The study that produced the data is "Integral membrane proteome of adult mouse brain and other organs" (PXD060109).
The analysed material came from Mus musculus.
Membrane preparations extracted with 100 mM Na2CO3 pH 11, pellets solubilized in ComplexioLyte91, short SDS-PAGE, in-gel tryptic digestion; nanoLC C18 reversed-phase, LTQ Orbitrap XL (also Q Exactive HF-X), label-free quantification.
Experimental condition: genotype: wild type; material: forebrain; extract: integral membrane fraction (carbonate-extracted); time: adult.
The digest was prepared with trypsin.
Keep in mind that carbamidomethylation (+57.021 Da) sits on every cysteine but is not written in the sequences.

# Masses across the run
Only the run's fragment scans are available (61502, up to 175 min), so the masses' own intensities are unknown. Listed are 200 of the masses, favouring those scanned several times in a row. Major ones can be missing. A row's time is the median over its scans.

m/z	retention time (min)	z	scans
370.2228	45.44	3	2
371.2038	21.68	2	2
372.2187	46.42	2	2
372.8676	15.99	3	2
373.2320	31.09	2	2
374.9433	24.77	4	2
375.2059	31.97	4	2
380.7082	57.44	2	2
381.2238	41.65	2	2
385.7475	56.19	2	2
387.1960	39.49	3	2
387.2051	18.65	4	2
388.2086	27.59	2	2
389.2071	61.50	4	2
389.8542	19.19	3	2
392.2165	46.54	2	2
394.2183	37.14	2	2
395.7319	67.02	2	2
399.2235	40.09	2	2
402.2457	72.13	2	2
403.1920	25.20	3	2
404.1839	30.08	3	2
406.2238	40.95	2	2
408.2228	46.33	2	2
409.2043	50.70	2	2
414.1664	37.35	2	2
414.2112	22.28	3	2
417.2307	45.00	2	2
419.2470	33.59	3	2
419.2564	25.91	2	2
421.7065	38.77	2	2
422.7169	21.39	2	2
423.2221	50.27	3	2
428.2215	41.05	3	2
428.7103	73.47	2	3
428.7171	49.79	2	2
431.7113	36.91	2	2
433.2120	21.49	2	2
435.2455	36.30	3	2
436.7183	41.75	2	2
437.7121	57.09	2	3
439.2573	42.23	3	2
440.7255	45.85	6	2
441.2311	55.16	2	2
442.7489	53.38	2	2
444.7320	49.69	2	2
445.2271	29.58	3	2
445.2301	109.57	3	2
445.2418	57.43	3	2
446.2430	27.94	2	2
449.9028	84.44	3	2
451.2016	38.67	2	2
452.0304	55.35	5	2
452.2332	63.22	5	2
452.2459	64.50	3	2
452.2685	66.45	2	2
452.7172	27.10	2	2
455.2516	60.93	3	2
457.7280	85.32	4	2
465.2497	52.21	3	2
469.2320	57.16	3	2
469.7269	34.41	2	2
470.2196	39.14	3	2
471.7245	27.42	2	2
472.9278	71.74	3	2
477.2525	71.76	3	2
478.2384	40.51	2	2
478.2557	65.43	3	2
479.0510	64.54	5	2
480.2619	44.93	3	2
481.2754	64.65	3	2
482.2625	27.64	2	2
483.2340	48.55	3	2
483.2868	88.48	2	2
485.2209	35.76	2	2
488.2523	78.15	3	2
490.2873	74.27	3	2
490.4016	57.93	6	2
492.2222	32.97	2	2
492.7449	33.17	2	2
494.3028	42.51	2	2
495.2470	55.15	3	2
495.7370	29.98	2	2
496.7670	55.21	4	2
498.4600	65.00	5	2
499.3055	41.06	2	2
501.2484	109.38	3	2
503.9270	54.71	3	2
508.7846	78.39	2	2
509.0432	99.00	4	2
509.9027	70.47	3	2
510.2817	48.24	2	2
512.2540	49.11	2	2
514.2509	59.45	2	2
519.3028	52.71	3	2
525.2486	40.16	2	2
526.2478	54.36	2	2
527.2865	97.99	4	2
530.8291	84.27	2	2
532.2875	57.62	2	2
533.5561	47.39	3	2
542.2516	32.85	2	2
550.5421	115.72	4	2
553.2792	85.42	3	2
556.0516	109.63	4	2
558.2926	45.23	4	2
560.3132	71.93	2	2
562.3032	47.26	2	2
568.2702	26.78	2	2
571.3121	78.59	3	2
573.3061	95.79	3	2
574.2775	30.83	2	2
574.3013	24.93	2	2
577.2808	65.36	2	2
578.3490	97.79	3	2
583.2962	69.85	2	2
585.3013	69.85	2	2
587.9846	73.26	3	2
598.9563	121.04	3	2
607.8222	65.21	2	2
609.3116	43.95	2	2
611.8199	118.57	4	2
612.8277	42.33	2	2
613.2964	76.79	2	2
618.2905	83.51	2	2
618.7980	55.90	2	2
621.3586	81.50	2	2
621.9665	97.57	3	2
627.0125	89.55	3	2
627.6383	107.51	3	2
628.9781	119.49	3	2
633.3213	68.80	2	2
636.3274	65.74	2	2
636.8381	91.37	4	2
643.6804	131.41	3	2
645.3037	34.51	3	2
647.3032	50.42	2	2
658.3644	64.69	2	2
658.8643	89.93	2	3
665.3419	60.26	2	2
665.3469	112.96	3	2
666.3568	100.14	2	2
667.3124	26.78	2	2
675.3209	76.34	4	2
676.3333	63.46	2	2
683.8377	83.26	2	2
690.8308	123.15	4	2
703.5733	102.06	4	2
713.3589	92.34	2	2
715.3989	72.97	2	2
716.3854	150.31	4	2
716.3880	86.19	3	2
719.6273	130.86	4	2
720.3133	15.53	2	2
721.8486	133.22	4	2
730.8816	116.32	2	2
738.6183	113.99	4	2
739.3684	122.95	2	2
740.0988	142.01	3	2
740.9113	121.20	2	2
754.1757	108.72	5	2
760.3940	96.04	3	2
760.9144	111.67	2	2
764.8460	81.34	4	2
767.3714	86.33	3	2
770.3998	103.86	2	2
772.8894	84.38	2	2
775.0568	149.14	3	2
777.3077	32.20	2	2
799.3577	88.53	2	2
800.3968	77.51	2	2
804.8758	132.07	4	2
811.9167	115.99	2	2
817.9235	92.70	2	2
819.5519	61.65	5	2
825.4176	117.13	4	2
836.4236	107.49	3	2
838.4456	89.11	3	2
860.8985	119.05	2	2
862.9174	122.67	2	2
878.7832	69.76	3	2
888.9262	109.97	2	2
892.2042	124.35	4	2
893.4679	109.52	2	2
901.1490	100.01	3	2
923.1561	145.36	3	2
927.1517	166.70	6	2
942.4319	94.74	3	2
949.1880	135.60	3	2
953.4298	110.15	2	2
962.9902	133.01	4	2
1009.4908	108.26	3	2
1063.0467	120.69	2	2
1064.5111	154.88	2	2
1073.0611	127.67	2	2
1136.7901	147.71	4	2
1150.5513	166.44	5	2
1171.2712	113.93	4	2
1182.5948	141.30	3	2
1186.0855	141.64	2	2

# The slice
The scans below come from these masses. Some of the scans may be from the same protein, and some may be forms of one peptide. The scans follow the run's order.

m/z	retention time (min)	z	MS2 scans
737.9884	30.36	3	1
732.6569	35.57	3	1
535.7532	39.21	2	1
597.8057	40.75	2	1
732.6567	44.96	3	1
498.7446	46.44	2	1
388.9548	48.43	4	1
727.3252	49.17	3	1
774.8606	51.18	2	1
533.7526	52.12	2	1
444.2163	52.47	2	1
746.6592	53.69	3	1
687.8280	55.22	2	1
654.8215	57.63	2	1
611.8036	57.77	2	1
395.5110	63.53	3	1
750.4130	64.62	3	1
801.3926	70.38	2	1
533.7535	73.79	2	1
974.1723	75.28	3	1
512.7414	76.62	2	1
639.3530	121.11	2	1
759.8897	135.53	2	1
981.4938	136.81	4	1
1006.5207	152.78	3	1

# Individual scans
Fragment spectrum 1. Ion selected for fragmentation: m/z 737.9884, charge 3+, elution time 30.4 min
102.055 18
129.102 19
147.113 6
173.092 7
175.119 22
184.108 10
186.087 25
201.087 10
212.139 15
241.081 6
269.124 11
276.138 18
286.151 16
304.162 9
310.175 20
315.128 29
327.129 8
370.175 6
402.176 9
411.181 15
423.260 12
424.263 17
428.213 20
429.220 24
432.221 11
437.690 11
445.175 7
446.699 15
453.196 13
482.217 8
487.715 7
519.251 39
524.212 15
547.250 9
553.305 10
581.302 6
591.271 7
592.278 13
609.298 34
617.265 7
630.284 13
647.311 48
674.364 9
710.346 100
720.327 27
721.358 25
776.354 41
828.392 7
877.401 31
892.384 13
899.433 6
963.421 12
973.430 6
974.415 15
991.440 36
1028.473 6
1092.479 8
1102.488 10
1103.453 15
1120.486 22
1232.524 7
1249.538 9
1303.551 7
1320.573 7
Top candidate: M[+15.9949]KPAM[+15.9949]ETAAEENTEQSQER
Confidence: 99%
Interpreted peaks: 102.055 is imm E, 173.092 is int. TA, 175.119 is y1, 201.087 is int. AE, 212.139 is b2-CH4SO, 276.138 is b2, 286.151 is y2-H2O, 304.162 is y2, 402.176 is b7-H2O^2, 411.181 is b7^2, 432.221 is y3, 437.690 is b8-H2O^2, 445.175 is int. PAM[+15.9949]E, 446.699 is b8^2, 482.217 is b9^2, 487.715 is y8-NH3^2, 519.251 is y4, 591.271 is b5, 630.284 is y5-NH3, 647.311 is y5, 776.354 is y6, 828.392 is b8-CH4SO, 877.401 is y7, 892.384 is b8, 899.433 is b9-CH4SO, 963.421 is b9, 973.430 is y8-H2O, 974.415 is y8-NH3, 991.440 is y8, 1028.473 is b10-CH4SO, 1092.479 is b10, 1102.488 is y9-H2O, 1103.453 is y9-NH3, 1120.486 is y9, 1249.538 is y10, 1303.551 is y11-NH3, 1320.573 is y11

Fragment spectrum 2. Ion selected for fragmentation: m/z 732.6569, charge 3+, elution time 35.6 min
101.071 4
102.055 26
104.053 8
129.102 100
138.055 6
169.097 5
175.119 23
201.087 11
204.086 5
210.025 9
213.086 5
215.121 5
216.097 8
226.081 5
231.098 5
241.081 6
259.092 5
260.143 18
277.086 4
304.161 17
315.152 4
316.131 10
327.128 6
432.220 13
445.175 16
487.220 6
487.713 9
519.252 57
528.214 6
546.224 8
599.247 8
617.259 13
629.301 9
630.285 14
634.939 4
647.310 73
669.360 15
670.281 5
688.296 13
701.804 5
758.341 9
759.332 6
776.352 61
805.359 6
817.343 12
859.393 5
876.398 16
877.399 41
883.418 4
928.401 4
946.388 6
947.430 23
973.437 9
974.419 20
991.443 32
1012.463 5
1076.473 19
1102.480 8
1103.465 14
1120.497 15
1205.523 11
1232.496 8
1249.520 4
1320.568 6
Against scan 1, this peptide measures about 15.99 Da lighter. The peaks in common include scan 1's y4, y5, y6, y7, y8, y9, y10 and y11. Shifted by that mass: that scan's b2 to 260.143, b8 to 876.398, b9 to 947.430, b10 to 1076.473.
Top candidate: MKPAM[+15.9949]ETAAEENTEQSQER
Confidence: 95%
Interpreted peaks: 101.071 is imm Q, 102.055 is imm E, 104.053 is imm M, 169.097 is int. PA, 175.119 is y1, 201.087 is int. AE, 213.086 is int. ET-H2O, 216.097 is int. NT, 231.098 is int. ET, 241.081 is int. EE-H2O, 259.092 is int. EE, 260.143 is b2, 277.086 is int. M[+15.9949]E, 304.161 is y2, 315.152 is y5-H2O^2, 316.131 is int. PAM[+15.9949], 432.220 is y3, 445.175 is int. PAM[+15.9949]E, 487.220 is y8-H2O^2, 487.713 is y8-NH3^2, 519.252 is y4, 546.224 is int. PAM[+15.9949]ET, 617.259 is int. PAM[+15.9949]ETA, 629.301 is y5-H2O, 630.285 is y5-NH3, 647.310 is y5, 701.804 is b13-H2O^2, 758.341 is y6-H2O, 759.332 is y6-NH3, 776.352 is y6, 805.359 is b7, 859.393 is y7-H2O, 876.398 is b8, 877.399 is y7, 947.430 is b9, 973.437 is y8-H2O, 974.419 is y8-NH3, 991.443 is y8, 1076.473 is b10, 1102.480 is y9-H2O, 1103.465 is y9-NH3, 1120.497 is y9, 1205.523 is b11, 1232.496 is y10-NH3, 1249.520 is y10, 1320.568 is y11

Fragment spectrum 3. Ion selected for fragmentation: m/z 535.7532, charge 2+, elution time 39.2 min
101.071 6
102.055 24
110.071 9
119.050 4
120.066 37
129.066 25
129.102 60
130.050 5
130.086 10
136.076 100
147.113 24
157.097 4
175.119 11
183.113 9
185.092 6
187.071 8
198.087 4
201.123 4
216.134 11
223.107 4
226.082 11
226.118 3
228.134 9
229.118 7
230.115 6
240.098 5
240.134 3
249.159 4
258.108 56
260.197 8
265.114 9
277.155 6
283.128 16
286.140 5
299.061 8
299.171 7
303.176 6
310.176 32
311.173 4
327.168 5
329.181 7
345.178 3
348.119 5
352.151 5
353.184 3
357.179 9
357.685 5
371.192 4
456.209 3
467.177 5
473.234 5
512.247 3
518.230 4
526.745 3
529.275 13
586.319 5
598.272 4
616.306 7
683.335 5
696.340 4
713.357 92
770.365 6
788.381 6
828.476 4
Top candidate: SKEQLN[+0.9840]SYT
Confidence: 99%
Interpreted peaks: 101.071 is imm Q, 102.055 is y1-H2O, 120.066 is y1, 136.076 is imm Y, 216.134 is b2, 265.114 is y2-H2O, 283.128 is y2, 327.168 is b3-H2O, 345.178 is b3, 352.151 is y3-H2O, 353.184 is int. EQL-H2O, 357.179 is int. QLN[+0.9840], 371.192 is int. EQL, 456.209 is b4-NH3, 467.177 is y4-H2O, 473.234 is b4, 526.745 is precursor-H2O^2, 586.319 is b5, 598.272 is y5, 683.335 is b6-H2O, 770.365 is b7-H2O, 788.381 is b7

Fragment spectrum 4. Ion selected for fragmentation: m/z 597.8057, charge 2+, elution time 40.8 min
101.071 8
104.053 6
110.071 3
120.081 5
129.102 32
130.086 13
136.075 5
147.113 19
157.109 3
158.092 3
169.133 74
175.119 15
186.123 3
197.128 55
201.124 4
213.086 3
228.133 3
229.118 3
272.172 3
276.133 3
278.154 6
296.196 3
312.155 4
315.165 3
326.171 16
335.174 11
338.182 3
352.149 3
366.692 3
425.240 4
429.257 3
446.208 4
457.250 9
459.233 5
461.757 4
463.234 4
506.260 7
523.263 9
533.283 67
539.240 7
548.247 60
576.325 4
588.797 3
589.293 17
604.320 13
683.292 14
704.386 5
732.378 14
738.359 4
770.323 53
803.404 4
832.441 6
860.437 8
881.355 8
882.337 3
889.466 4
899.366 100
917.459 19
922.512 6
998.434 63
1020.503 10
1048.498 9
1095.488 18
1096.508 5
Top candidate: RNSVFQQGMK
Confidence: 99%
Interpreted peaks: 101.071 is imm Q, 104.053 is imm M, 120.081 is imm F, 129.102 is y1-H2O, 130.086 is y1-NH3, 147.113 is y1, 278.154 is y2, 335.174 is y3, 366.692 is b6^2, 429.257 is a4, 446.208 is y4-NH3, 457.250 is b4, 459.233 is b8^2, 463.234 is y4, 576.325 is a5, 588.797 is precursor-H2O^2, 589.293 is precursor-NH3^2, 604.320 is b5, 704.386 is a6, 732.378 is b6, 738.359 is y6, 832.441 is a7, 860.437 is b7, 889.466 is a8, 917.459 is b8, 1020.503 is a9, 1048.498 is b9

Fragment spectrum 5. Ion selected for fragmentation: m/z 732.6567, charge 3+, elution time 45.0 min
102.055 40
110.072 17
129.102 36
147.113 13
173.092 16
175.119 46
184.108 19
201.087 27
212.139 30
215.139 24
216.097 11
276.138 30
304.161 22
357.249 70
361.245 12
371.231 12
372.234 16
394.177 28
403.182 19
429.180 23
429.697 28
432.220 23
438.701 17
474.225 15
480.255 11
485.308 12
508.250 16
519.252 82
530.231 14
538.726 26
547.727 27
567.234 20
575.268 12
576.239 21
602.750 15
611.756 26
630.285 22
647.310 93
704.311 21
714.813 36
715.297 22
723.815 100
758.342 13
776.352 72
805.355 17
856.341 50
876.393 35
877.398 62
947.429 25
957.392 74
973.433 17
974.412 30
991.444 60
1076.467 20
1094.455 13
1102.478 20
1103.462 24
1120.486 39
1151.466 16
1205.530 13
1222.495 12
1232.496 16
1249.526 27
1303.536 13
Same precursor as scan 2, but 9 min later. A modification may sit on another residue here, which would move the fragments between the two sites. Recurring here: that scan's y3, y4, y5, y6, y7, y8, y9 and y10.
Top candidate: M[+15.9949]KPAMETAAEENTEQSQER
Confidence: 90%
Close rivals: MKPAM[+15.9949]ETAAEENTEQSQER (prob. 5%)
The fragments leave the site open.
Interpreted peaks (first sequence): 102.055 is imm E, 173.092 is int. TA, 175.119 is y1, 201.087 is int. AE, 212.139 is b2-CH4SO, 216.097 is int. NT, 276.138 is b2, 304.161 is y2, 394.177 is b7-H2O^2, 403.182 is b7^2, 429.180 is int. PAME, 429.697 is b8-H2O^2, 432.220 is y3, 438.701 is b8^2, 519.252 is y4, 530.231 is b10-NH3^2, 575.268 is b5, 630.285 is y5-NH3, 647.310 is y5, 704.311 is b6, 758.342 is y6-H2O, 776.352 is y6, 805.355 is b7, 876.393 is b8, 877.398 is y7, 947.429 is b9, 973.433 is y8-H2O, 974.412 is y8-NH3, 991.444 is y8, 1076.467 is b10, 1102.478 is y9-H2O, 1103.462 is y9-NH3, 1120.486 is y9, 1232.496 is y10-NH3, 1249.526 is y10, 1303.536 is y11-NH3

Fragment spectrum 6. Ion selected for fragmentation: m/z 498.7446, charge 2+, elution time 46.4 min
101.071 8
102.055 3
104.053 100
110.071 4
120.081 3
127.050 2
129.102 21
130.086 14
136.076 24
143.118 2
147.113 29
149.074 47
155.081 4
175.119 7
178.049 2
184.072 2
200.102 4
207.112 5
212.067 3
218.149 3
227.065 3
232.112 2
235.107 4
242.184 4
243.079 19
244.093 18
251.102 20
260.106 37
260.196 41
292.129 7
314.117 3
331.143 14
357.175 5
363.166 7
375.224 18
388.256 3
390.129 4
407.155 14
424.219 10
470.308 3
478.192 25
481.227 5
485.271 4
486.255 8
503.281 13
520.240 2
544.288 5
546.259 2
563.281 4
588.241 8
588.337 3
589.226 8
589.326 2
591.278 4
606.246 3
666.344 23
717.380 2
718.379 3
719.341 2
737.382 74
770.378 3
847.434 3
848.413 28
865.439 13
Top candidate: MQAYQDIK
Confidence: 99%
Interpreted peaks: 101.071 is imm Q, 104.053 is imm M, 129.102 is y1-H2O, 130.086 is y1-NH3, 136.076 is imm Y, 147.113 is y1, 200.102 is int. QA, 207.112 is int. AY-CO, 232.112 is a2, 235.107 is int. AY, 242.184 is y2-H2O, 243.079 is b2-NH3, 244.093 is int. QD, 260.106 is b2, 260.196 is y2, 292.129 is int. YQ, 314.117 is b3-NH3, 331.143 is b3, 357.175 is int. QDI, 363.166 is int. QAY, 375.224 is y3, 407.155 is int. YQD, 424.219 is y7-H2O^2, 478.192 is int. AYQD, 485.271 is y4-H2O, 486.255 is y4-NH3, 503.281 is y4, 520.240 is int. YQDI, 666.344 is y5, 737.382 is y6, 847.434 is y7-H2O, 848.413 is y7-NH3, 865.439 is y7

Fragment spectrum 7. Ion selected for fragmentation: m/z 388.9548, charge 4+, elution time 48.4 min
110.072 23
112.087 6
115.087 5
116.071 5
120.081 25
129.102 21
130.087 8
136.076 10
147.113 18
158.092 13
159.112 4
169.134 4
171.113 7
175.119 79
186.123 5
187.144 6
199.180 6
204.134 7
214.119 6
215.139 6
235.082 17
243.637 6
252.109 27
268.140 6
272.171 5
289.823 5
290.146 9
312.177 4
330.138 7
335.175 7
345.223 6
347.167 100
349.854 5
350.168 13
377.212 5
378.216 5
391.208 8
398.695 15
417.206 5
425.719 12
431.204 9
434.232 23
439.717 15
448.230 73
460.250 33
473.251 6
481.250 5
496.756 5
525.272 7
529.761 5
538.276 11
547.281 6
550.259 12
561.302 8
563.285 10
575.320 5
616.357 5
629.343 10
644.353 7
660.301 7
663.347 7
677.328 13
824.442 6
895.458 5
Top candidate: NHQYRPVPTLGDR
Confidence: 99%
Interpreted peaks: 110.072 is imm H, 112.087 is imm R-NH3, 136.076 is imm Y, 158.092 is y1-NH3, 171.113 is int. LG, 175.119 is y1, 187.144 is int. TL-CO, 215.139 is int. TL, 235.082 is b2-NH3, 252.109 is b2, 290.146 is y2, 330.138 is y3-NH3, 347.167 is y3, 350.168 is b5^2, 398.695 is b6^2, 439.717 is b7-NH3^2, 448.230 is b7^2, 460.250 is y4, 496.756 is b8^2, 538.276 is b9-H2O^2, 547.281 is b9^2, 561.302 is y5, 895.458 is b7

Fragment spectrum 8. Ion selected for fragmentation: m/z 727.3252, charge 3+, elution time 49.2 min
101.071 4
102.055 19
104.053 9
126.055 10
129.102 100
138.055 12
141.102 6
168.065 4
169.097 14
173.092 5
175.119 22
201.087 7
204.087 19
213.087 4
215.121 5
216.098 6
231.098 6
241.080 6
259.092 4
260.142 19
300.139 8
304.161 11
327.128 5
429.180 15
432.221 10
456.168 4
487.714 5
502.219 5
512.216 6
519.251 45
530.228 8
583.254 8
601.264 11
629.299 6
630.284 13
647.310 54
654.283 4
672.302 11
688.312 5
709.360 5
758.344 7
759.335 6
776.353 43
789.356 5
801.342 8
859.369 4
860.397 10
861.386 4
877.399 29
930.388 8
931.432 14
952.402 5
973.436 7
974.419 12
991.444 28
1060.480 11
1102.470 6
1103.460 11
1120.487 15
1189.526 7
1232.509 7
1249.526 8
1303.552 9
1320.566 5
Relative to scan 5, the neutral mass is about 15.99 Da lighter. Recurring here: scan 5's y3, y4, y5, y6, y7, y8, y9 and y10. Shifted by that mass: that scan's b2 to 260.142, b6 to 688.312, b7 to 789.356, b8 to 860.397, b9 to 931.432.
Top candidate: MKPAMETAAEENTEQSQER
Confidence: 98%
Interpreted peaks: 101.071 is imm Q, 102.055 is imm E, 104.053 is imm M, 141.102 is int. PA-CO, 169.097 is int. PA, 173.092 is int. TA, 175.119 is y1, 201.087 is int. AE, 213.087 is int. ET-H2O, 216.098 is int. NT, 231.098 is int. ET, 241.080 is int. EE-H2O, 259.092 is int. EE, 260.142 is b2, 300.139 is int. PAM, 304.161 is y2, 429.180 is int. PAME, 432.221 is y3, 487.714 is y8-NH3^2, 502.219 is y4-NH3, 519.251 is y4, 530.228 is int. PAMET, 601.264 is int. PAMETA, 629.299 is y5-H2O, 630.284 is y5-NH3, 647.310 is y5, 688.312 is b6, 758.344 is y6-H2O, 776.353 is y6, 789.356 is b7, 860.397 is b8, 877.399 is y7, 930.388 is b17-NH3^2, 931.432 is b9, 952.402 is y17-NH3^2, 973.436 is y8-H2O, 974.419 is y8-NH3, 991.444 is y8, 1060.480 is b10, 1102.470 is y9-H2O, 1103.460 is y9-NH3, 1120.487 is y9, 1189.526 is b11, 1232.509 is y10-NH3, 1249.526 is y10, 1303.552 is b12, 1320.566 is y11

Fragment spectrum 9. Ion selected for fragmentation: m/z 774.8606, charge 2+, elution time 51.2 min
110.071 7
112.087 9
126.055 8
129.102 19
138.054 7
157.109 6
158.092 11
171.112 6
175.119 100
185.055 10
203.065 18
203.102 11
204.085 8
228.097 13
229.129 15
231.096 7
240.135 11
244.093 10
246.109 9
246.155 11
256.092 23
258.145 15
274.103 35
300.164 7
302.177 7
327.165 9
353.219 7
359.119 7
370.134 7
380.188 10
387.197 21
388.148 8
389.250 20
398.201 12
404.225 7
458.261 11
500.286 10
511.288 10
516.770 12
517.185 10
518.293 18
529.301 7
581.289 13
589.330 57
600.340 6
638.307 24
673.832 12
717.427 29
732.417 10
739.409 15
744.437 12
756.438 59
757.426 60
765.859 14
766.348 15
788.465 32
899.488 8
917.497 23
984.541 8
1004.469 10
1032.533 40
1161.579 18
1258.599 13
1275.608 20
Top candidate: [+27.9949]-SSANEDEAKAETIR
Confidence: 80%
Close rivals: S[+27.9949]SANEDEAKAETIR (prob. 5%); SS[+27.9949]ANEDEAKAETIR (prob. 5%)
The fragments leave the site open.
Interpreted peaks (first sequence): 112.087 is imm R-NH3, 157.109 is y1-H2O, 158.092 is y1-NH3, 175.119 is y1, 185.055 is b2-H2O, 203.065 is b2, 203.102 is int. ET-CO, 231.096 is int. ET, 244.093 is int. NE, 246.109 is a3, 256.092 is b3-H2O, 274.103 is b3, 359.119 is int. NED, 370.134 is b4-H2O, 388.148 is b4, 389.250 is y3, 500.286 is y4-H2O, 516.770 is y9^2, 517.185 is b5, 518.293 is y4, 581.289 is y10^2, 589.330 is y5, 638.307 is y11^2, 673.832 is y12^2, 717.427 is y6, 765.859 is precursor-H2O^2, 766.348 is precursor-NH3^2, 788.465 is y7, 899.488 is y8-H2O, 917.497 is y8, 1032.533 is y9, 1161.579 is y10, 1258.599 is y11-NH3, 1275.608 is y11

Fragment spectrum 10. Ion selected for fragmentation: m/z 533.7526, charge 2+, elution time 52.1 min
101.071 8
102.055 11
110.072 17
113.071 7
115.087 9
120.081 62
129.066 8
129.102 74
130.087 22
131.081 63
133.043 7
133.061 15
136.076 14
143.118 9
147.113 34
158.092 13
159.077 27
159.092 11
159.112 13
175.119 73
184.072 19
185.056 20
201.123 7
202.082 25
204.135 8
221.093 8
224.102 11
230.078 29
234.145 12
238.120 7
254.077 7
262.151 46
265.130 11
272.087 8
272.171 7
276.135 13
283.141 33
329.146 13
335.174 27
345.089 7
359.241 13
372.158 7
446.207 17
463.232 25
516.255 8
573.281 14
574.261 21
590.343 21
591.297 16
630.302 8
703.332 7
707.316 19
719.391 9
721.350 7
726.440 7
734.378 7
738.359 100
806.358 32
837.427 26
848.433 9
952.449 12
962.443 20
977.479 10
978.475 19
Compared with scan 4, this peptide measures about 128.11 Da lighter. Shared peaks include scan 4's y1, y3, y4 and y6. Moved by the same mass: scan 4's b4 to 329.146 (b3 here).
Top candidate: [+27.9949]-NSVFQQGMK
Confidence: 55%
Close rivals: NS[+27.9949]VFQQGMK (prob. 30%)
The fragments leave the site open.
Interpreted peaks (first sequence): 101.071 is imm Q, 120.081 is imm F, 129.102 is y1-H2O, 130.087 is y1-NH3, 147.113 is y1, 202.082 is a2, 230.078 is b2, 329.146 is b3, 335.174 is y3, 446.207 is y4-NH3, 463.232 is y4, 574.261 is y5-NH3, 591.297 is y5, 738.359 is y6, 837.427 is y7

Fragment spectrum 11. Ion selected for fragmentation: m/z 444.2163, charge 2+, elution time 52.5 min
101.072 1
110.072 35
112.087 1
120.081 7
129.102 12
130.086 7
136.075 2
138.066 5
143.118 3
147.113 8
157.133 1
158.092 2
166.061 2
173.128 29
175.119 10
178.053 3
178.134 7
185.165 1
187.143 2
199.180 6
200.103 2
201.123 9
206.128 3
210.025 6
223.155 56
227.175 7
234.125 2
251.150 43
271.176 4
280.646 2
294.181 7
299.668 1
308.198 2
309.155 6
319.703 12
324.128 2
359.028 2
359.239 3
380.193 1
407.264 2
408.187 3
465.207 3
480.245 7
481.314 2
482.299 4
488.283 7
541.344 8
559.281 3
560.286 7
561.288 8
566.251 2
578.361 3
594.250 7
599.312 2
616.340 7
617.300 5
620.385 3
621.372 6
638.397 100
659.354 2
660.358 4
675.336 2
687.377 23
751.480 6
Top candidate: [+27.9949]-ELHGEFK
Confidence: 45%
Interpreted peaks: 110.072 is imm H, 120.081 is imm F, 129.102 is y1-H2O, 130.086 is y1-NH3, 147.113 is y1, 294.181 is y2, 309.155 is y5^2, 380.193 is a3, 408.187 is b3, 465.207 is b4, 480.245 is y4, 566.251 is a5, 594.250 is b5, 617.300 is y5

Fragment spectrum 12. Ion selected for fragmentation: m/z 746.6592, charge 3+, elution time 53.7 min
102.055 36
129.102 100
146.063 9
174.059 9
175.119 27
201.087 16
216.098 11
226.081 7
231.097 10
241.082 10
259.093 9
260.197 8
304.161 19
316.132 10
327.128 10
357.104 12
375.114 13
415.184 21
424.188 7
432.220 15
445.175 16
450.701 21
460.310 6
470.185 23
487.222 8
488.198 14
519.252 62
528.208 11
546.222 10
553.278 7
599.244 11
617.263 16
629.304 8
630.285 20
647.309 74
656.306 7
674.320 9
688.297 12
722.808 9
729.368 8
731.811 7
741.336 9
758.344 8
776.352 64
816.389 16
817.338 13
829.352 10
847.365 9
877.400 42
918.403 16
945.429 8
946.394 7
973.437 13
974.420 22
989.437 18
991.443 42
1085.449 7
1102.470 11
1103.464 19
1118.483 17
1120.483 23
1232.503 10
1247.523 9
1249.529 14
Against scan 1, the neutral mass is about 26.01 Da heavier. Shared peaks include scan 1's y3, y4, y5, y6, y7, y8, y9 and y10. Shifted by that mass, divided by the ion's charge: scan 1's b7^2 to 424.188, b8 to 918.403, b9 to 989.437, b10 to 1118.483.
Top candidate: [+42.0106]-MKPAM[+15.9949]ETAAEENTEQSQER
Confidence: 85%
Close rivals: [+42.0106]-M[+15.9949]KPAMETAAEENTEQSQER (prob. 10%)
The fragments leave the site open.
Interpreted peaks (first sequence): 102.055 is imm E, 146.063 is a1, 174.059 is b1, 175.119 is y1, 201.087 is int. AE, 216.098 is int. NT, 231.097 is int. ET, 241.082 is int. EE-H2O, 259.093 is int. EE, 304.161 is y2, 316.132 is int. PAM[+15.9949], 415.184 is b7-H2O^2, 424.188 is b7^2, 432.220 is y3, 445.175 is int. PAM[+15.9949]E, 450.701 is b8-H2O^2, 487.222 is y8-H2O^2, 519.252 is y4, 546.222 is int. PAM[+15.9949]ET, 553.278 is b5-CH4SO, 617.263 is int. PAM[+15.9949]ETA, 629.304 is y5-H2O, 630.285 is y5-NH3, 647.309 is y5, 722.808 is b13-H2O^2, 731.811 is b13^2, 758.344 is y6-H2O, 776.352 is y6, 829.352 is b7-H2O, 847.365 is b7, 877.400 is y7, 918.403 is b8, 973.437 is y8-H2O, 974.420 is y8-NH3, 989.437 is b9, 991.443 is y8, 1102.470 is y9-H2O, 1103.464 is y9-NH3, 1118.483 is b10, 1120.483 is y9, 1232.503 is y10-NH3, 1247.523 is b11, 1249.529 is y10

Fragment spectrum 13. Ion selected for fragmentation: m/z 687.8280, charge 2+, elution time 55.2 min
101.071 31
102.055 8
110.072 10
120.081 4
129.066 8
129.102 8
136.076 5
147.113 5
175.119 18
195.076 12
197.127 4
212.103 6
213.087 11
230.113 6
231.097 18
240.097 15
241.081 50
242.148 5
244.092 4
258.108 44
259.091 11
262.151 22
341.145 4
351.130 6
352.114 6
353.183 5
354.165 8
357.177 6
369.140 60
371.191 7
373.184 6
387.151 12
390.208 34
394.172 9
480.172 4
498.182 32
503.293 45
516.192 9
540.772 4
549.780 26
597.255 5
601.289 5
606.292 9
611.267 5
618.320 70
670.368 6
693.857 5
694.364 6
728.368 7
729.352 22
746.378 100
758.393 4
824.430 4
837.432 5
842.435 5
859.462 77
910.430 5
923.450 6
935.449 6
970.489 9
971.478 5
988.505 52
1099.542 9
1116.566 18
Top candidate: EEQELQDIQSR
Confidence: 99%
Interpreted peaks: 101.071 is imm Q, 102.055 is a1, 175.119 is y1, 230.113 is int. EQ-CO, 231.097 is a2, 240.097 is int. EQ-H2O, 241.081 is b2-H2O, 242.148 is int. LQ, 244.092 is int. QD, 258.108 is int. EQ, 259.091 is b2, 262.151 is y2, 353.183 is int. QEL-H2O, 357.177 is int. LQD, 369.140 is b3-H2O, 371.191 is int. QEL, 373.184 is y3-NH3, 387.151 is b3, 390.208 is y3, 498.182 is b4-H2O, 503.293 is y4, 516.192 is b4, 549.780 is y9-H2O^2, 601.289 is y5-NH3, 611.267 is b5-H2O, 618.320 is y5, 728.368 is y6-H2O, 729.352 is y6-NH3, 746.378 is y6, 842.435 is y7-NH3, 859.462 is y7, 970.489 is y8-H2O, 971.478 is y8-NH3, 988.505 is y8, 1099.542 is y9-NH3, 1116.566 is y9

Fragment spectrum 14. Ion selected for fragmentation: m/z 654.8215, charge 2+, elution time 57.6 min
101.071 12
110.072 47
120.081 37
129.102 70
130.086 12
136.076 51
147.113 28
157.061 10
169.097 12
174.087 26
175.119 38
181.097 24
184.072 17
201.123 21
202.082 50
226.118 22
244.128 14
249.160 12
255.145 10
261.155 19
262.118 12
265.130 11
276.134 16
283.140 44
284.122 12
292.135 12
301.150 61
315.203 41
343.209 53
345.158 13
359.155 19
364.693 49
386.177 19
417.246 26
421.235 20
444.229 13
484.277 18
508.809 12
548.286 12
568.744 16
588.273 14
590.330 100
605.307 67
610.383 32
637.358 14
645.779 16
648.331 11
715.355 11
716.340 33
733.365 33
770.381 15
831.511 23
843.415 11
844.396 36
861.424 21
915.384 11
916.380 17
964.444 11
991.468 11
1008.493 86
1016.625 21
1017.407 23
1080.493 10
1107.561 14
Top candidate: NSVFQQGMK[+27.9949]NK
Confidence: 90%
Interpreted peaks: 101.071 is imm Q, 120.081 is imm F, 129.102 is y1-H2O, 130.086 is y1-NH3, 147.113 is y1, 174.087 is a2, 184.072 is b2-H2O, 202.082 is b2, 244.128 is y2-NH3, 261.155 is y2, 276.134 is int. FQ, 283.140 is b3-H2O, 284.122 is b3-NH3, 301.150 is b3, 345.158 is int. GMK[+27.9949], 417.246 is y3, 548.286 is y4, 605.307 is y5, 716.340 is y6-NH3, 733.365 is y6, 844.396 is y7-NH3, 861.424 is y7, 991.468 is y8-NH3, 1008.493 is y8, 1107.561 is y9

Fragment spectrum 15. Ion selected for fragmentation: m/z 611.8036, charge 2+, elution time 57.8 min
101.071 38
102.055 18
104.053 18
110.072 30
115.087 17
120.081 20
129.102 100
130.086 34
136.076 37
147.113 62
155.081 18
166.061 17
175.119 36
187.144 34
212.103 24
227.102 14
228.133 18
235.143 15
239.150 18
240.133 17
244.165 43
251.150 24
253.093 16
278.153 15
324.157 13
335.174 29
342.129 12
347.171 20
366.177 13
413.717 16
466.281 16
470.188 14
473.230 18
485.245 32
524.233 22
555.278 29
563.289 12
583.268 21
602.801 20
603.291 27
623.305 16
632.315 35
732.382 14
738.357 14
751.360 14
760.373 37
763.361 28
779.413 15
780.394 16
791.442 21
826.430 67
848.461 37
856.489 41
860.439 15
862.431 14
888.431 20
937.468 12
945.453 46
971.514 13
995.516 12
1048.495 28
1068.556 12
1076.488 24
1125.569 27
Compared with scan 4, this peptide measures about 28.00 Da heavier. Recurring here: scan 4's y1, y2, y3 and y6. Shifted by that mass: that scan's b4 to 485.245, b5 to 632.315, b6 to 760.373, b7 to 888.431, b8 to 945.453.
Top candidate: RNS[+27.9949]VFQQGMK
Confidence: 60%
Close rivals: [+27.9949]-RNSVFQQGMK (prob. 10%)
The fragments leave the site open.
Interpreted peaks (first sequence): 101.071 is imm Q, 104.053 is imm M, 120.081 is imm F, 129.102 is y1-H2O, 130.086 is y1-NH3, 147.113 is y1, 278.153 is y2, 335.174 is y3, 473.230 is b8^2, 485.245 is b4, 602.801 is precursor-H2O^2, 603.291 is precursor-NH3^2, 632.315 is b5, 732.382 is a6, 738.357 is y6, 760.373 is b6, 860.439 is a7, 888.431 is b7, 945.453 is b8, 1048.495 is y9-H2O, 1076.488 is b9

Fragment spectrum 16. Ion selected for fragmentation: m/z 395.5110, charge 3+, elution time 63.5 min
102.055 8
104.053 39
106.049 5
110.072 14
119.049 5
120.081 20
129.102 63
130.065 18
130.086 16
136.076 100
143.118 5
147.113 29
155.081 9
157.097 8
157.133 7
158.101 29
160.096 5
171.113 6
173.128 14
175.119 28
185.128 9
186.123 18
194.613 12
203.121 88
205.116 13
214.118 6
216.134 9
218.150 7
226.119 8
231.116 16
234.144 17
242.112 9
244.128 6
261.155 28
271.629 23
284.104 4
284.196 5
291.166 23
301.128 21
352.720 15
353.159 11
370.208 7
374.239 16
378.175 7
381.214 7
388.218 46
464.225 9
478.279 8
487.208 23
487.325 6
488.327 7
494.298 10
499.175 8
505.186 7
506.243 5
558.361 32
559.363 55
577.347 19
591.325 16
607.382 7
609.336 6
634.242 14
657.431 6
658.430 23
Top candidate: YHWM[+15.9949]YPGSK
Confidence: 99%
Interpreted peaks: 104.053 is imm M, 110.072 is imm H, 129.102 is y1-H2O, 130.086 is y1-NH3, 136.076 is imm Y, 147.113 is y1, 194.613 is y4^2, 216.134 is y2-H2O, 234.144 is y2, 242.112 is int. PGS, 291.166 is y3, 301.128 is b2, 370.208 is y4-H2O, 388.218 is y4, 487.208 is b3, 634.242 is b4
Probably mixed in: MVALLNK (2+), giving 231.116 is b2, 261.155 is y2, 374.239 is y3, 487.325 is y4, 558.361 is y5, 657.431 is y6

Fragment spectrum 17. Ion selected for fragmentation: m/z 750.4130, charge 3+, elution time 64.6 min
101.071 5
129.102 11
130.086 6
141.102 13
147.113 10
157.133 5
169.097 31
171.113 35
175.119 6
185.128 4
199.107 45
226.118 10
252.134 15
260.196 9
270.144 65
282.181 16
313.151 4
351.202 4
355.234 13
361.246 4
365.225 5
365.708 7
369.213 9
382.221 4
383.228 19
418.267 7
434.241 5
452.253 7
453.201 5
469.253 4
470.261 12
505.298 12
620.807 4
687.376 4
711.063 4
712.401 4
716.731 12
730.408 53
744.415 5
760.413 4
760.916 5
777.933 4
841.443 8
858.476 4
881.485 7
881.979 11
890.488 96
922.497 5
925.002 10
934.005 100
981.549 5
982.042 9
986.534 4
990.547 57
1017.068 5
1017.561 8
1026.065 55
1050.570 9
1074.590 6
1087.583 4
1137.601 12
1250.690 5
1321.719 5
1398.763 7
Top candidate: TPALSPQRPLTTQQPQSGTLK
Confidence: 99%
Interpreted peaks: 101.071 is imm Q, 129.102 is y1-H2O, 130.086 is y1-NH3, 141.102 is int. PA-CO, 147.113 is y1, 157.133 is int. AL-CO, 169.097 is int. PA, 171.113 is a2, 185.128 is int. AL, 199.107 is b2, 226.118 is int. PQ, 252.134 is b3-H2O, 260.196 is y2, 270.144 is b3, 282.181 is int. PAL, 313.151 is int. SPQ, 355.234 is a4, 361.246 is y3, 365.708 is y7^2, 369.213 is int. PALS, 382.221 is int. PQR, 383.228 is b4, 418.267 is y4, 452.253 is b5-H2O, 469.253 is int. SPQR, 470.261 is b5, 505.298 is y5, 687.376 is b13-H2O^2, 712.401 is y7-H2O, 716.731 is y20^3, 730.408 is y7, 744.415 is precursor-H2O^3, 760.413 is b14^2, 760.916 is b14^2 M+1, 777.933 is y14^2, 841.443 is y8-NH3, 881.485 is y16-H2O^2, 881.979 is y16-NH3^2, 890.488 is y16^2, 925.002 is y17-H2O^2, 934.005 is y17^2, 981.549 is y18-H2O^2, 982.042 is y18-NH3^2, 986.534 is y9, 990.547 is y18^2, 1017.068 is y19-H2O^2, 1017.561 is y19-NH3^2, 1026.065 is y19^2, 1074.590 is y20^2, 1087.583 is y10, 1398.763 is y13

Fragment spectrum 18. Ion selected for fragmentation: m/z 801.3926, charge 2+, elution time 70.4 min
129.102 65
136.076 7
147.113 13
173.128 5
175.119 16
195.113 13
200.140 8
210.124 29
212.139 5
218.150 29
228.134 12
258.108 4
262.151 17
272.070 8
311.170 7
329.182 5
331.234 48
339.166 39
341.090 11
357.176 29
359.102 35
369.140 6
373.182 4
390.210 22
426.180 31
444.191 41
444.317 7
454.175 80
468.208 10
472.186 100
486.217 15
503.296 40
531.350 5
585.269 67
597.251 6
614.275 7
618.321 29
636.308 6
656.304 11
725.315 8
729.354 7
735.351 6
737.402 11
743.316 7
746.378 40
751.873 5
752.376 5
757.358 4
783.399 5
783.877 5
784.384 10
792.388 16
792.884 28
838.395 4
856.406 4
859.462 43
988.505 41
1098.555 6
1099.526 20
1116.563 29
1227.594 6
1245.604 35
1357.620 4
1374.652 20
Compared with scan 13, this peptide measures about 227.13 Da heavier. Shared peaks include scan 13's y2, y3, y4, y5, y6, y7, y8 and y9. Shifted by that mass: scan 13's b2 to 486.217 (b4 here), b3 to 614.275 (b5 here), b4 to 743.316 (b6 here).
Top candidate: [+27.9949]-AKEEQELQDIQSR
Confidence: 90%
Interpreted peaks: 175.119 is y1, 200.140 is a2, 210.124 is b2-H2O, 228.134 is b2, 258.108 is int. EQ, 262.151 is y2, 329.182 is a3, 339.166 is b3-H2O, 357.176 is b3, 373.182 is y3-NH3, 390.210 is y3, 468.208 is b4-H2O, 486.217 is b4, 503.296 is y4, 597.251 is b5-NH3, 614.275 is b5, 618.321 is y5, 725.315 is b6-H2O, 729.354 is y6-NH3, 743.316 is b6, 746.378 is y6, 751.873 is y12^2, 752.376 is y12^2 M+1, 792.388 is precursor-H2O^2, 792.884 is precursor-NH3^2, 838.395 is b7-H2O, 856.406 is b7, 859.462 is y7, 988.505 is y8, 1098.555 is y9-H2O, 1099.526 is y9-NH3, 1116.563 is y9, 1227.594 is y10-H2O, 1245.604 is y10, 1357.620 is y11-NH3, 1374.652 is y11

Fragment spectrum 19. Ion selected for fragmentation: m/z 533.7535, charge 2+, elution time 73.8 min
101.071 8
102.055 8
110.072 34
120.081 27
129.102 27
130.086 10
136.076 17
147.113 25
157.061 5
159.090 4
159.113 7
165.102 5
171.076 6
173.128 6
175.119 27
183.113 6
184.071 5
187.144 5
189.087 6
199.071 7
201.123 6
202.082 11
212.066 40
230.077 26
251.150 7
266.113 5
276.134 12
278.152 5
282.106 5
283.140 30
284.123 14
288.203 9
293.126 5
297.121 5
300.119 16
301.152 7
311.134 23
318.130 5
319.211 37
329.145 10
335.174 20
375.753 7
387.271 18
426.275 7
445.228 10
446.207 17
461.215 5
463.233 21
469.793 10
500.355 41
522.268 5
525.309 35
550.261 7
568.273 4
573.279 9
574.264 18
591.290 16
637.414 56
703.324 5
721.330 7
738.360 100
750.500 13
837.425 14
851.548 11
Compared with scan 4, this peptide measures about 128.10 Da lighter. Recurring here: that scan's y1, y2, y3, y4 and y6. Moved by the same mass: scan 4's b4 to 329.145 (b3 here).
Top candidate: [+27.9949]-NSVFQQGMK
Confidence: 85%
Interpreted peaks: 101.071 is imm Q, 120.081 is imm F, 129.102 is y1-H2O, 130.086 is y1-NH3, 147.113 is y1, 202.082 is a2, 212.066 is b2-H2O, 230.077 is b2, 276.134 is int. FQ, 278.152 is y2, 301.152 is a3, 311.134 is b3-H2O, 329.145 is b3, 335.174 is y3, 446.207 is y4-NH3, 461.215 is int. FQQG, 463.233 is y4, 574.264 is y5-NH3, 591.290 is y5, 721.330 is y6-NH3, 738.360 is y6, 837.425 is y7

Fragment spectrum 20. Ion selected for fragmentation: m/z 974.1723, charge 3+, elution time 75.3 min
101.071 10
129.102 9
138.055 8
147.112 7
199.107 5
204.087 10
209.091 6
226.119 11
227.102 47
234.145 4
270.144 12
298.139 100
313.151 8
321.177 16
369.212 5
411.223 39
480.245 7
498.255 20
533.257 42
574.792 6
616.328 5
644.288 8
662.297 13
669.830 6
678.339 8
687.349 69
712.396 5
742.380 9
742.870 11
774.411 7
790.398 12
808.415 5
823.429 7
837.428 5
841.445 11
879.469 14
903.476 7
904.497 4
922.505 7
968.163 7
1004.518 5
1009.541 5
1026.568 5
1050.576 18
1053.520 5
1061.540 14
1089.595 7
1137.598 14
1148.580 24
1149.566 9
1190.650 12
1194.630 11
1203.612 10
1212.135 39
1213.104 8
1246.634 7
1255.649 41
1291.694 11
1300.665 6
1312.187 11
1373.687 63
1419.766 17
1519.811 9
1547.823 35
Top candidate: [+27.9949]-TPALSPQRPLTTQQPQSGTLKEPDSSK
Confidence: 85%
Interpreted peaks: 101.071 is imm Q, 129.102 is y1-H2O, 147.112 is y1, 199.107 is a2, 209.091 is b2-H2O, 226.119 is int. PQ, 227.102 is b2, 234.145 is y2, 270.144 is a3, 298.139 is b3, 313.151 is int. SPQ, 321.177 is y3, 369.212 is int. PALS, 411.223 is b4, 480.245 is b5-H2O, 498.255 is b5, 533.257 is y5, 574.792 is y11^2, 644.288 is y6-H2O, 662.297 is y6, 678.339 is y13-H2O^2, 687.349 is y13^2, 742.380 is y14-H2O^2, 742.870 is y14-NH3^2, 774.411 is b14^2, 790.398 is y7, 879.469 is b8, 903.476 is y8, 968.163 is precursor-H2O^3, 1004.518 is y9, 1061.540 is y10, 1089.595 is b10, 1148.580 is y11, 1190.650 is b11, 1194.630 is b22^2, 1203.612 is y22-NH3^2, 1212.135 is y22^2, 1246.634 is y23-H2O^2, 1255.649 is y23^2, 1291.694 is b12, 1300.665 is b24^2, 1312.187 is y24^2, 1373.687 is y13, 1419.766 is b13, 1519.811 is a14, 1547.823 is b14

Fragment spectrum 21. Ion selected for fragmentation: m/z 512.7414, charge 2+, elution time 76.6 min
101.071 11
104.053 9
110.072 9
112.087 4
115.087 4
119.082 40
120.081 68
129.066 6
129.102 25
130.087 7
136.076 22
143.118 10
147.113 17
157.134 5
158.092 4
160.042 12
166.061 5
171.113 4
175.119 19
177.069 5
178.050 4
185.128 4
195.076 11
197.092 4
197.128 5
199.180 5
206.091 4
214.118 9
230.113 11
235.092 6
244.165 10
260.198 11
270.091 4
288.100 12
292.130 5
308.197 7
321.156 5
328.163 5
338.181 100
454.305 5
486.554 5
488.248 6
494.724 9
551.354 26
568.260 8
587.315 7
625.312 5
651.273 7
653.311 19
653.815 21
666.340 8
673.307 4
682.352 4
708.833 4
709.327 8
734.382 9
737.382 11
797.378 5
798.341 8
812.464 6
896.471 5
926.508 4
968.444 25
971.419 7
Against scan 6, this peptide measures about 27.99 Da heavier. The peaks in common include that scan's y1, y2, y5 and y6. Shifted by that mass: that scan's b2 to 288.100.
Top candidate: [+27.9949]-MQAYQDIK
Confidence: 70%
Interpreted peaks: 101.071 is imm Q, 104.053 is imm M, 129.102 is y1-H2O, 130.087 is y1-NH3, 136.076 is imm Y, 147.113 is y1, 160.042 is b1, 260.198 is y2, 270.091 is b2-H2O, 288.100 is b2, 666.340 is y5, 737.382 is y6

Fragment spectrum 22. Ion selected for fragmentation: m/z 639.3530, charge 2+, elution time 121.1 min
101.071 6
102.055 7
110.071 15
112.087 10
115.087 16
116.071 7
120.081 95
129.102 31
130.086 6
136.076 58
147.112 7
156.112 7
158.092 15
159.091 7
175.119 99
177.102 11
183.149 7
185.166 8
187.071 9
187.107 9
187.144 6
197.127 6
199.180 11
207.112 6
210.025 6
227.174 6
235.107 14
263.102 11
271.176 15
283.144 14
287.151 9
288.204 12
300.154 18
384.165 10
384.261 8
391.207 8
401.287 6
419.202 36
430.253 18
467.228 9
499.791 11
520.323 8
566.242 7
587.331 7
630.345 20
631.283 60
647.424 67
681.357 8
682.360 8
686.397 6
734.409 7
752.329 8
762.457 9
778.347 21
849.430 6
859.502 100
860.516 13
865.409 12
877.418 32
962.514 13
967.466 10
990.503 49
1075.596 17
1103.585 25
Top candidate: [+27.9949]-SFRPDFVLIR
Confidence: 70%
Close rivals: S[+27.9949]FRPDFVLIR (prob. 15%)
The fragments leave the site open.
Interpreted peaks (first sequence): 112.087 is imm R-NH3, 120.081 is imm F, 158.092 is y1-NH3, 175.119 is y1, 199.180 is int. LI-CO, 227.174 is int. LI, 235.107 is a2, 263.102 is b2, 271.176 is y2-NH3, 288.204 is y2, 384.261 is y3-NH3, 391.207 is a3, 401.287 is y3, 419.202 is b3, 430.253 is y7^2, 499.791 is y8-NH3^2, 630.345 is precursor-H2O^2, 631.283 is b5, 647.424 is y5, 762.457 is y6, 778.347 is b6, 849.430 is a7, 859.502 is y7, 877.418 is b7, 962.514 is a8, 990.503 is b8, 1075.596 is a9, 1103.585 is b9

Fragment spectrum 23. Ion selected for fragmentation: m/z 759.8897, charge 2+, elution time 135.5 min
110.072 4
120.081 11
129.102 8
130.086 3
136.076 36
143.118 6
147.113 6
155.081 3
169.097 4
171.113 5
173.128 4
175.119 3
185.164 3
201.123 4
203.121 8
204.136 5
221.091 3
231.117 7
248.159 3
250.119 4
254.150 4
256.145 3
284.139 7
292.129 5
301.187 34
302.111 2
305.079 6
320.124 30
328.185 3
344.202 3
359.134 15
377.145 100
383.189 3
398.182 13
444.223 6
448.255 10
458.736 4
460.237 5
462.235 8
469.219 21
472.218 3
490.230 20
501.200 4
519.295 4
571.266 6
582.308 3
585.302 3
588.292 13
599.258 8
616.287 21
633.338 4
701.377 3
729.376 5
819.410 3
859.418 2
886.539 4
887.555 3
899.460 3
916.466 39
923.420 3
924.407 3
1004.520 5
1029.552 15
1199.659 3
Top candidate: [+27.9949]-QYGIIPWNAFPGK
Confidence: 90%
Interpreted peaks: 120.081 is imm F, 129.102 is y1-H2O, 130.086 is y1-NH3, 136.076 is imm Y, 143.118 is int. GI-CO, 147.113 is y1, 155.081 is int. PG, 171.113 is int. GI, 204.136 is y2, 221.091 is int. YG, 256.145 is int. PW-CO, 284.139 is int. PW, 292.129 is a2, 301.187 is y3, 302.111 is b2-H2O, 320.124 is b2, 359.134 is b3-H2O, 377.145 is b3, 398.182 is int. PWN, 448.255 is y4, 458.736 is y8^2, 462.235 is a4, 469.219 is int. PWNA, 472.218 is b4-H2O, 490.230 is b4, 519.295 is y5, 585.302 is b5-H2O, 616.287 is int. PWNAF, 633.338 is y6, 819.410 is y7, 916.466 is y8, 1029.552 is y9, 1199.659 is y11

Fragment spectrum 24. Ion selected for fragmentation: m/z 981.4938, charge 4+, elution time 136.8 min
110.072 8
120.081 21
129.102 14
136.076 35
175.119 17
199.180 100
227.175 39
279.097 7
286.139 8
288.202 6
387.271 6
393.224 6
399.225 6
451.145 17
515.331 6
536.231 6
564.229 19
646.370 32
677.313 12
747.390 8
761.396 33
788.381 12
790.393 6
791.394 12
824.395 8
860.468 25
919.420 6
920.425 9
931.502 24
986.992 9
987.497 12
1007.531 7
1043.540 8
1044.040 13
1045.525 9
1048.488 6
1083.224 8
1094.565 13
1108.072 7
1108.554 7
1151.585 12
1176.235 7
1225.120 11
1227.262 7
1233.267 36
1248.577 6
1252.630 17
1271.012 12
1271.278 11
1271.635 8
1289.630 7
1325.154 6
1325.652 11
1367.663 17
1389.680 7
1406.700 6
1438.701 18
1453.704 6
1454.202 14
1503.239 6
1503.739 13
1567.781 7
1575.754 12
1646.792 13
Top candidate: ILGDYDIKVEQAEFSELNLVAHADGTYAVDMQVLR
Confidence: 99%
Interpreted peaks: 110.072 is imm H, 120.081 is imm F, 136.076 is imm Y, 175.119 is y1, 199.180 is a2, 227.175 is b2, 279.097 is int. DY, 286.139 is int. LGD, 288.202 is y2, 387.271 is y3, 399.225 is b4, 451.145 is int. GDYD, 515.331 is y4, 646.370 is y5, 677.313 is b6, 761.396 is y6, 788.381 is y14^2, 790.393 is b7, 860.468 is y7, 931.502 is y8, 986.992 is y18^2, 987.497 is y18^2 M+1, 1043.540 is y19^2, 1044.040 is y19^2 M+1, 1094.565 is y9, 1108.072 is y20^2, 1151.585 is y21^2, 1225.120 is y22^2, 1252.630 is y11, 1289.630 is y23^2, 1325.154 is y24^2, 1325.652 is y24^2 M+1, 1367.663 is y12, 1406.700 is b26-NH3^2, 1438.701 is y13, 1453.704 is y26^2, 1454.202 is y26^2 M+1, 1503.239 is y27^2, 1503.739 is y27^2 M+1, 1575.754 is y14, 1646.792 is y15

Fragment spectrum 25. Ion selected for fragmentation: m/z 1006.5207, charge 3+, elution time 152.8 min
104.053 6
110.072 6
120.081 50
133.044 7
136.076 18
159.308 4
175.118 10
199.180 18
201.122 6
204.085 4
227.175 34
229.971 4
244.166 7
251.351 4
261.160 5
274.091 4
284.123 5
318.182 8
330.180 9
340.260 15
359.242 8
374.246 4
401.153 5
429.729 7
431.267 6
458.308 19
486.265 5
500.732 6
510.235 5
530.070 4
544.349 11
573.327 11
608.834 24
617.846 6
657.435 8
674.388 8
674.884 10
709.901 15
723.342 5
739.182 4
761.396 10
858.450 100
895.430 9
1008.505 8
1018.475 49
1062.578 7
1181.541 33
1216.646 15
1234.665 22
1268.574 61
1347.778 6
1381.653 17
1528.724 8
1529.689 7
Top candidate: ILIFGLFEETALAAFLSYCPGMDVALR
Confidence: 99%
Interpreted peaks: 104.053 is imm M, 120.081 is imm F, 133.044 is imm C(cam), 136.076 is imm Y, 175.118 is y1, 199.180 is a2, 201.122 is int. LS, 227.175 is b2, 261.160 is int. IF, 318.182 is int. IFG, 340.260 is b3, 359.242 is y3, 374.246 is int. LIF, 429.729 is y8^2, 431.267 is int. LIFG, 458.308 is y4, 500.732 is y9-H2O^2, 544.349 is b5, 573.327 is y5, 657.435 is b6, 761.396 is y7, 858.450 is y8, 1018.475 is y9, 1062.578 is b9, 1181.541 is y10, 1216.646 is b11-H2O, 1234.665 is b11, 1268.574 is y11, 1381.653 is y12, 1528.724 is y13

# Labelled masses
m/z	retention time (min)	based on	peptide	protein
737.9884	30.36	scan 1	M[+15.9949]KPAM[+15.9949]ETAAEENTEQSQER	Gpm6b
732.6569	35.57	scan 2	MKPAM[+15.9949]ETAAEENTEQSQER	Gpm6b
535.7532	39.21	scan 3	SKEQLN[+0.9840]SYT	Gpm6b
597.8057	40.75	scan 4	RNSVFQQGMK	Atp1a3 (or a close relative)
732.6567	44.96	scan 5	M[+15.9949]KPAMETAAEENTEQSQER (site uncertain)	Gpm6b
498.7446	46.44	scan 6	MQAYQDIK	Gpm6b
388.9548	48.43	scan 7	NHQYRPVPTLGDR	a variant or close relative of Gpm6b
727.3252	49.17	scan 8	MKPAMETAAEENTEQSQER	Gpm6b
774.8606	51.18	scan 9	[+27.9949]-SSANEDEAKAETIR (site uncertain)	Syn2
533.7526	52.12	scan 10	[+27.9949]-NSVFQQGMK (site uncertain)	Atp1a3 (or a close relative)
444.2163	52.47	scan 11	[+27.9949]-ELHGEFK (only a guess)	Gpm6b, if the peptide is right
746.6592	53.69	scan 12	[+42.0106]-MKPAM[+15.9949]ETAAEENTEQSQER (site uncertain)	Gpm6b
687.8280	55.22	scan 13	EEQELQDIQSR	Gpm6b
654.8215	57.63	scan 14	NSVFQQGMK[+27.9949]NK	Atp1a3 (or a close relative)
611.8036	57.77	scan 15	RNS[+27.9949]VFQQGMK (uncertain)	Atp1a3 (or a close relative), if the peptide is right
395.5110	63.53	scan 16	YHWM[+15.9949]YPGSK	Gpm6b
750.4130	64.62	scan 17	TPALSPQRPLTTQQPQSGTLK	Syn2
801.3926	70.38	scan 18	[+27.9949]-AKEEQELQDIQSR	Gpm6b
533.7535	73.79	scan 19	[+27.9949]-NSVFQQGMK	Atp1a3 (or a close relative)
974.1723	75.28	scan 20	[+27.9949]-TPALSPQRPLTTQQPQSGTLKEPDSSK	Syn2
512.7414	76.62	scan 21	[+27.9949]-MQAYQDIK (uncertain)	Gpm6b, if the peptide is right
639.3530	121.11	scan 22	[+27.9949]-SFRPDFVLIR (site uncertain)	Syn2
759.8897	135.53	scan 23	[+27.9949]-QYGIIPWNAFPGK	Gpm6b
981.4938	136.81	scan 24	ILGDYDIKVEQAEFSELNLVAHADGTYAVDMQVLR	Syn2
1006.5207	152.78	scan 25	ILIFGLFEETALAAFLSYCPGMDVALR	Atp1a3

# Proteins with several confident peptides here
- Scans 1, 2, 3, 5, 6, 7, 8, 12, 13, 16, 18 and 23: 8 peptides of Neuronal membrane glycoprotein M6-b (Gpm6b, P35803) or of its close relatives. Scans 11 and 21 may belong here too.
- Scans 4, 10, 14, 19 and 25: 4 peptides of Sodium/potassium-transporting ATPase subunit alpha-3 (Atp1a3, Q6PIC6). These scans cover residues 931-969 of its 1013 residues. 3 of the peptides could also come from a close relative. Scan 15 may belong here too.
- Scans 9, 17, 20, 22 and 24: 5 peptides of Synapsin-2 (Syn2, Q64332). These scans cover residues 136-170, 178-187, 422-448 and 561-574 of its 586 residues.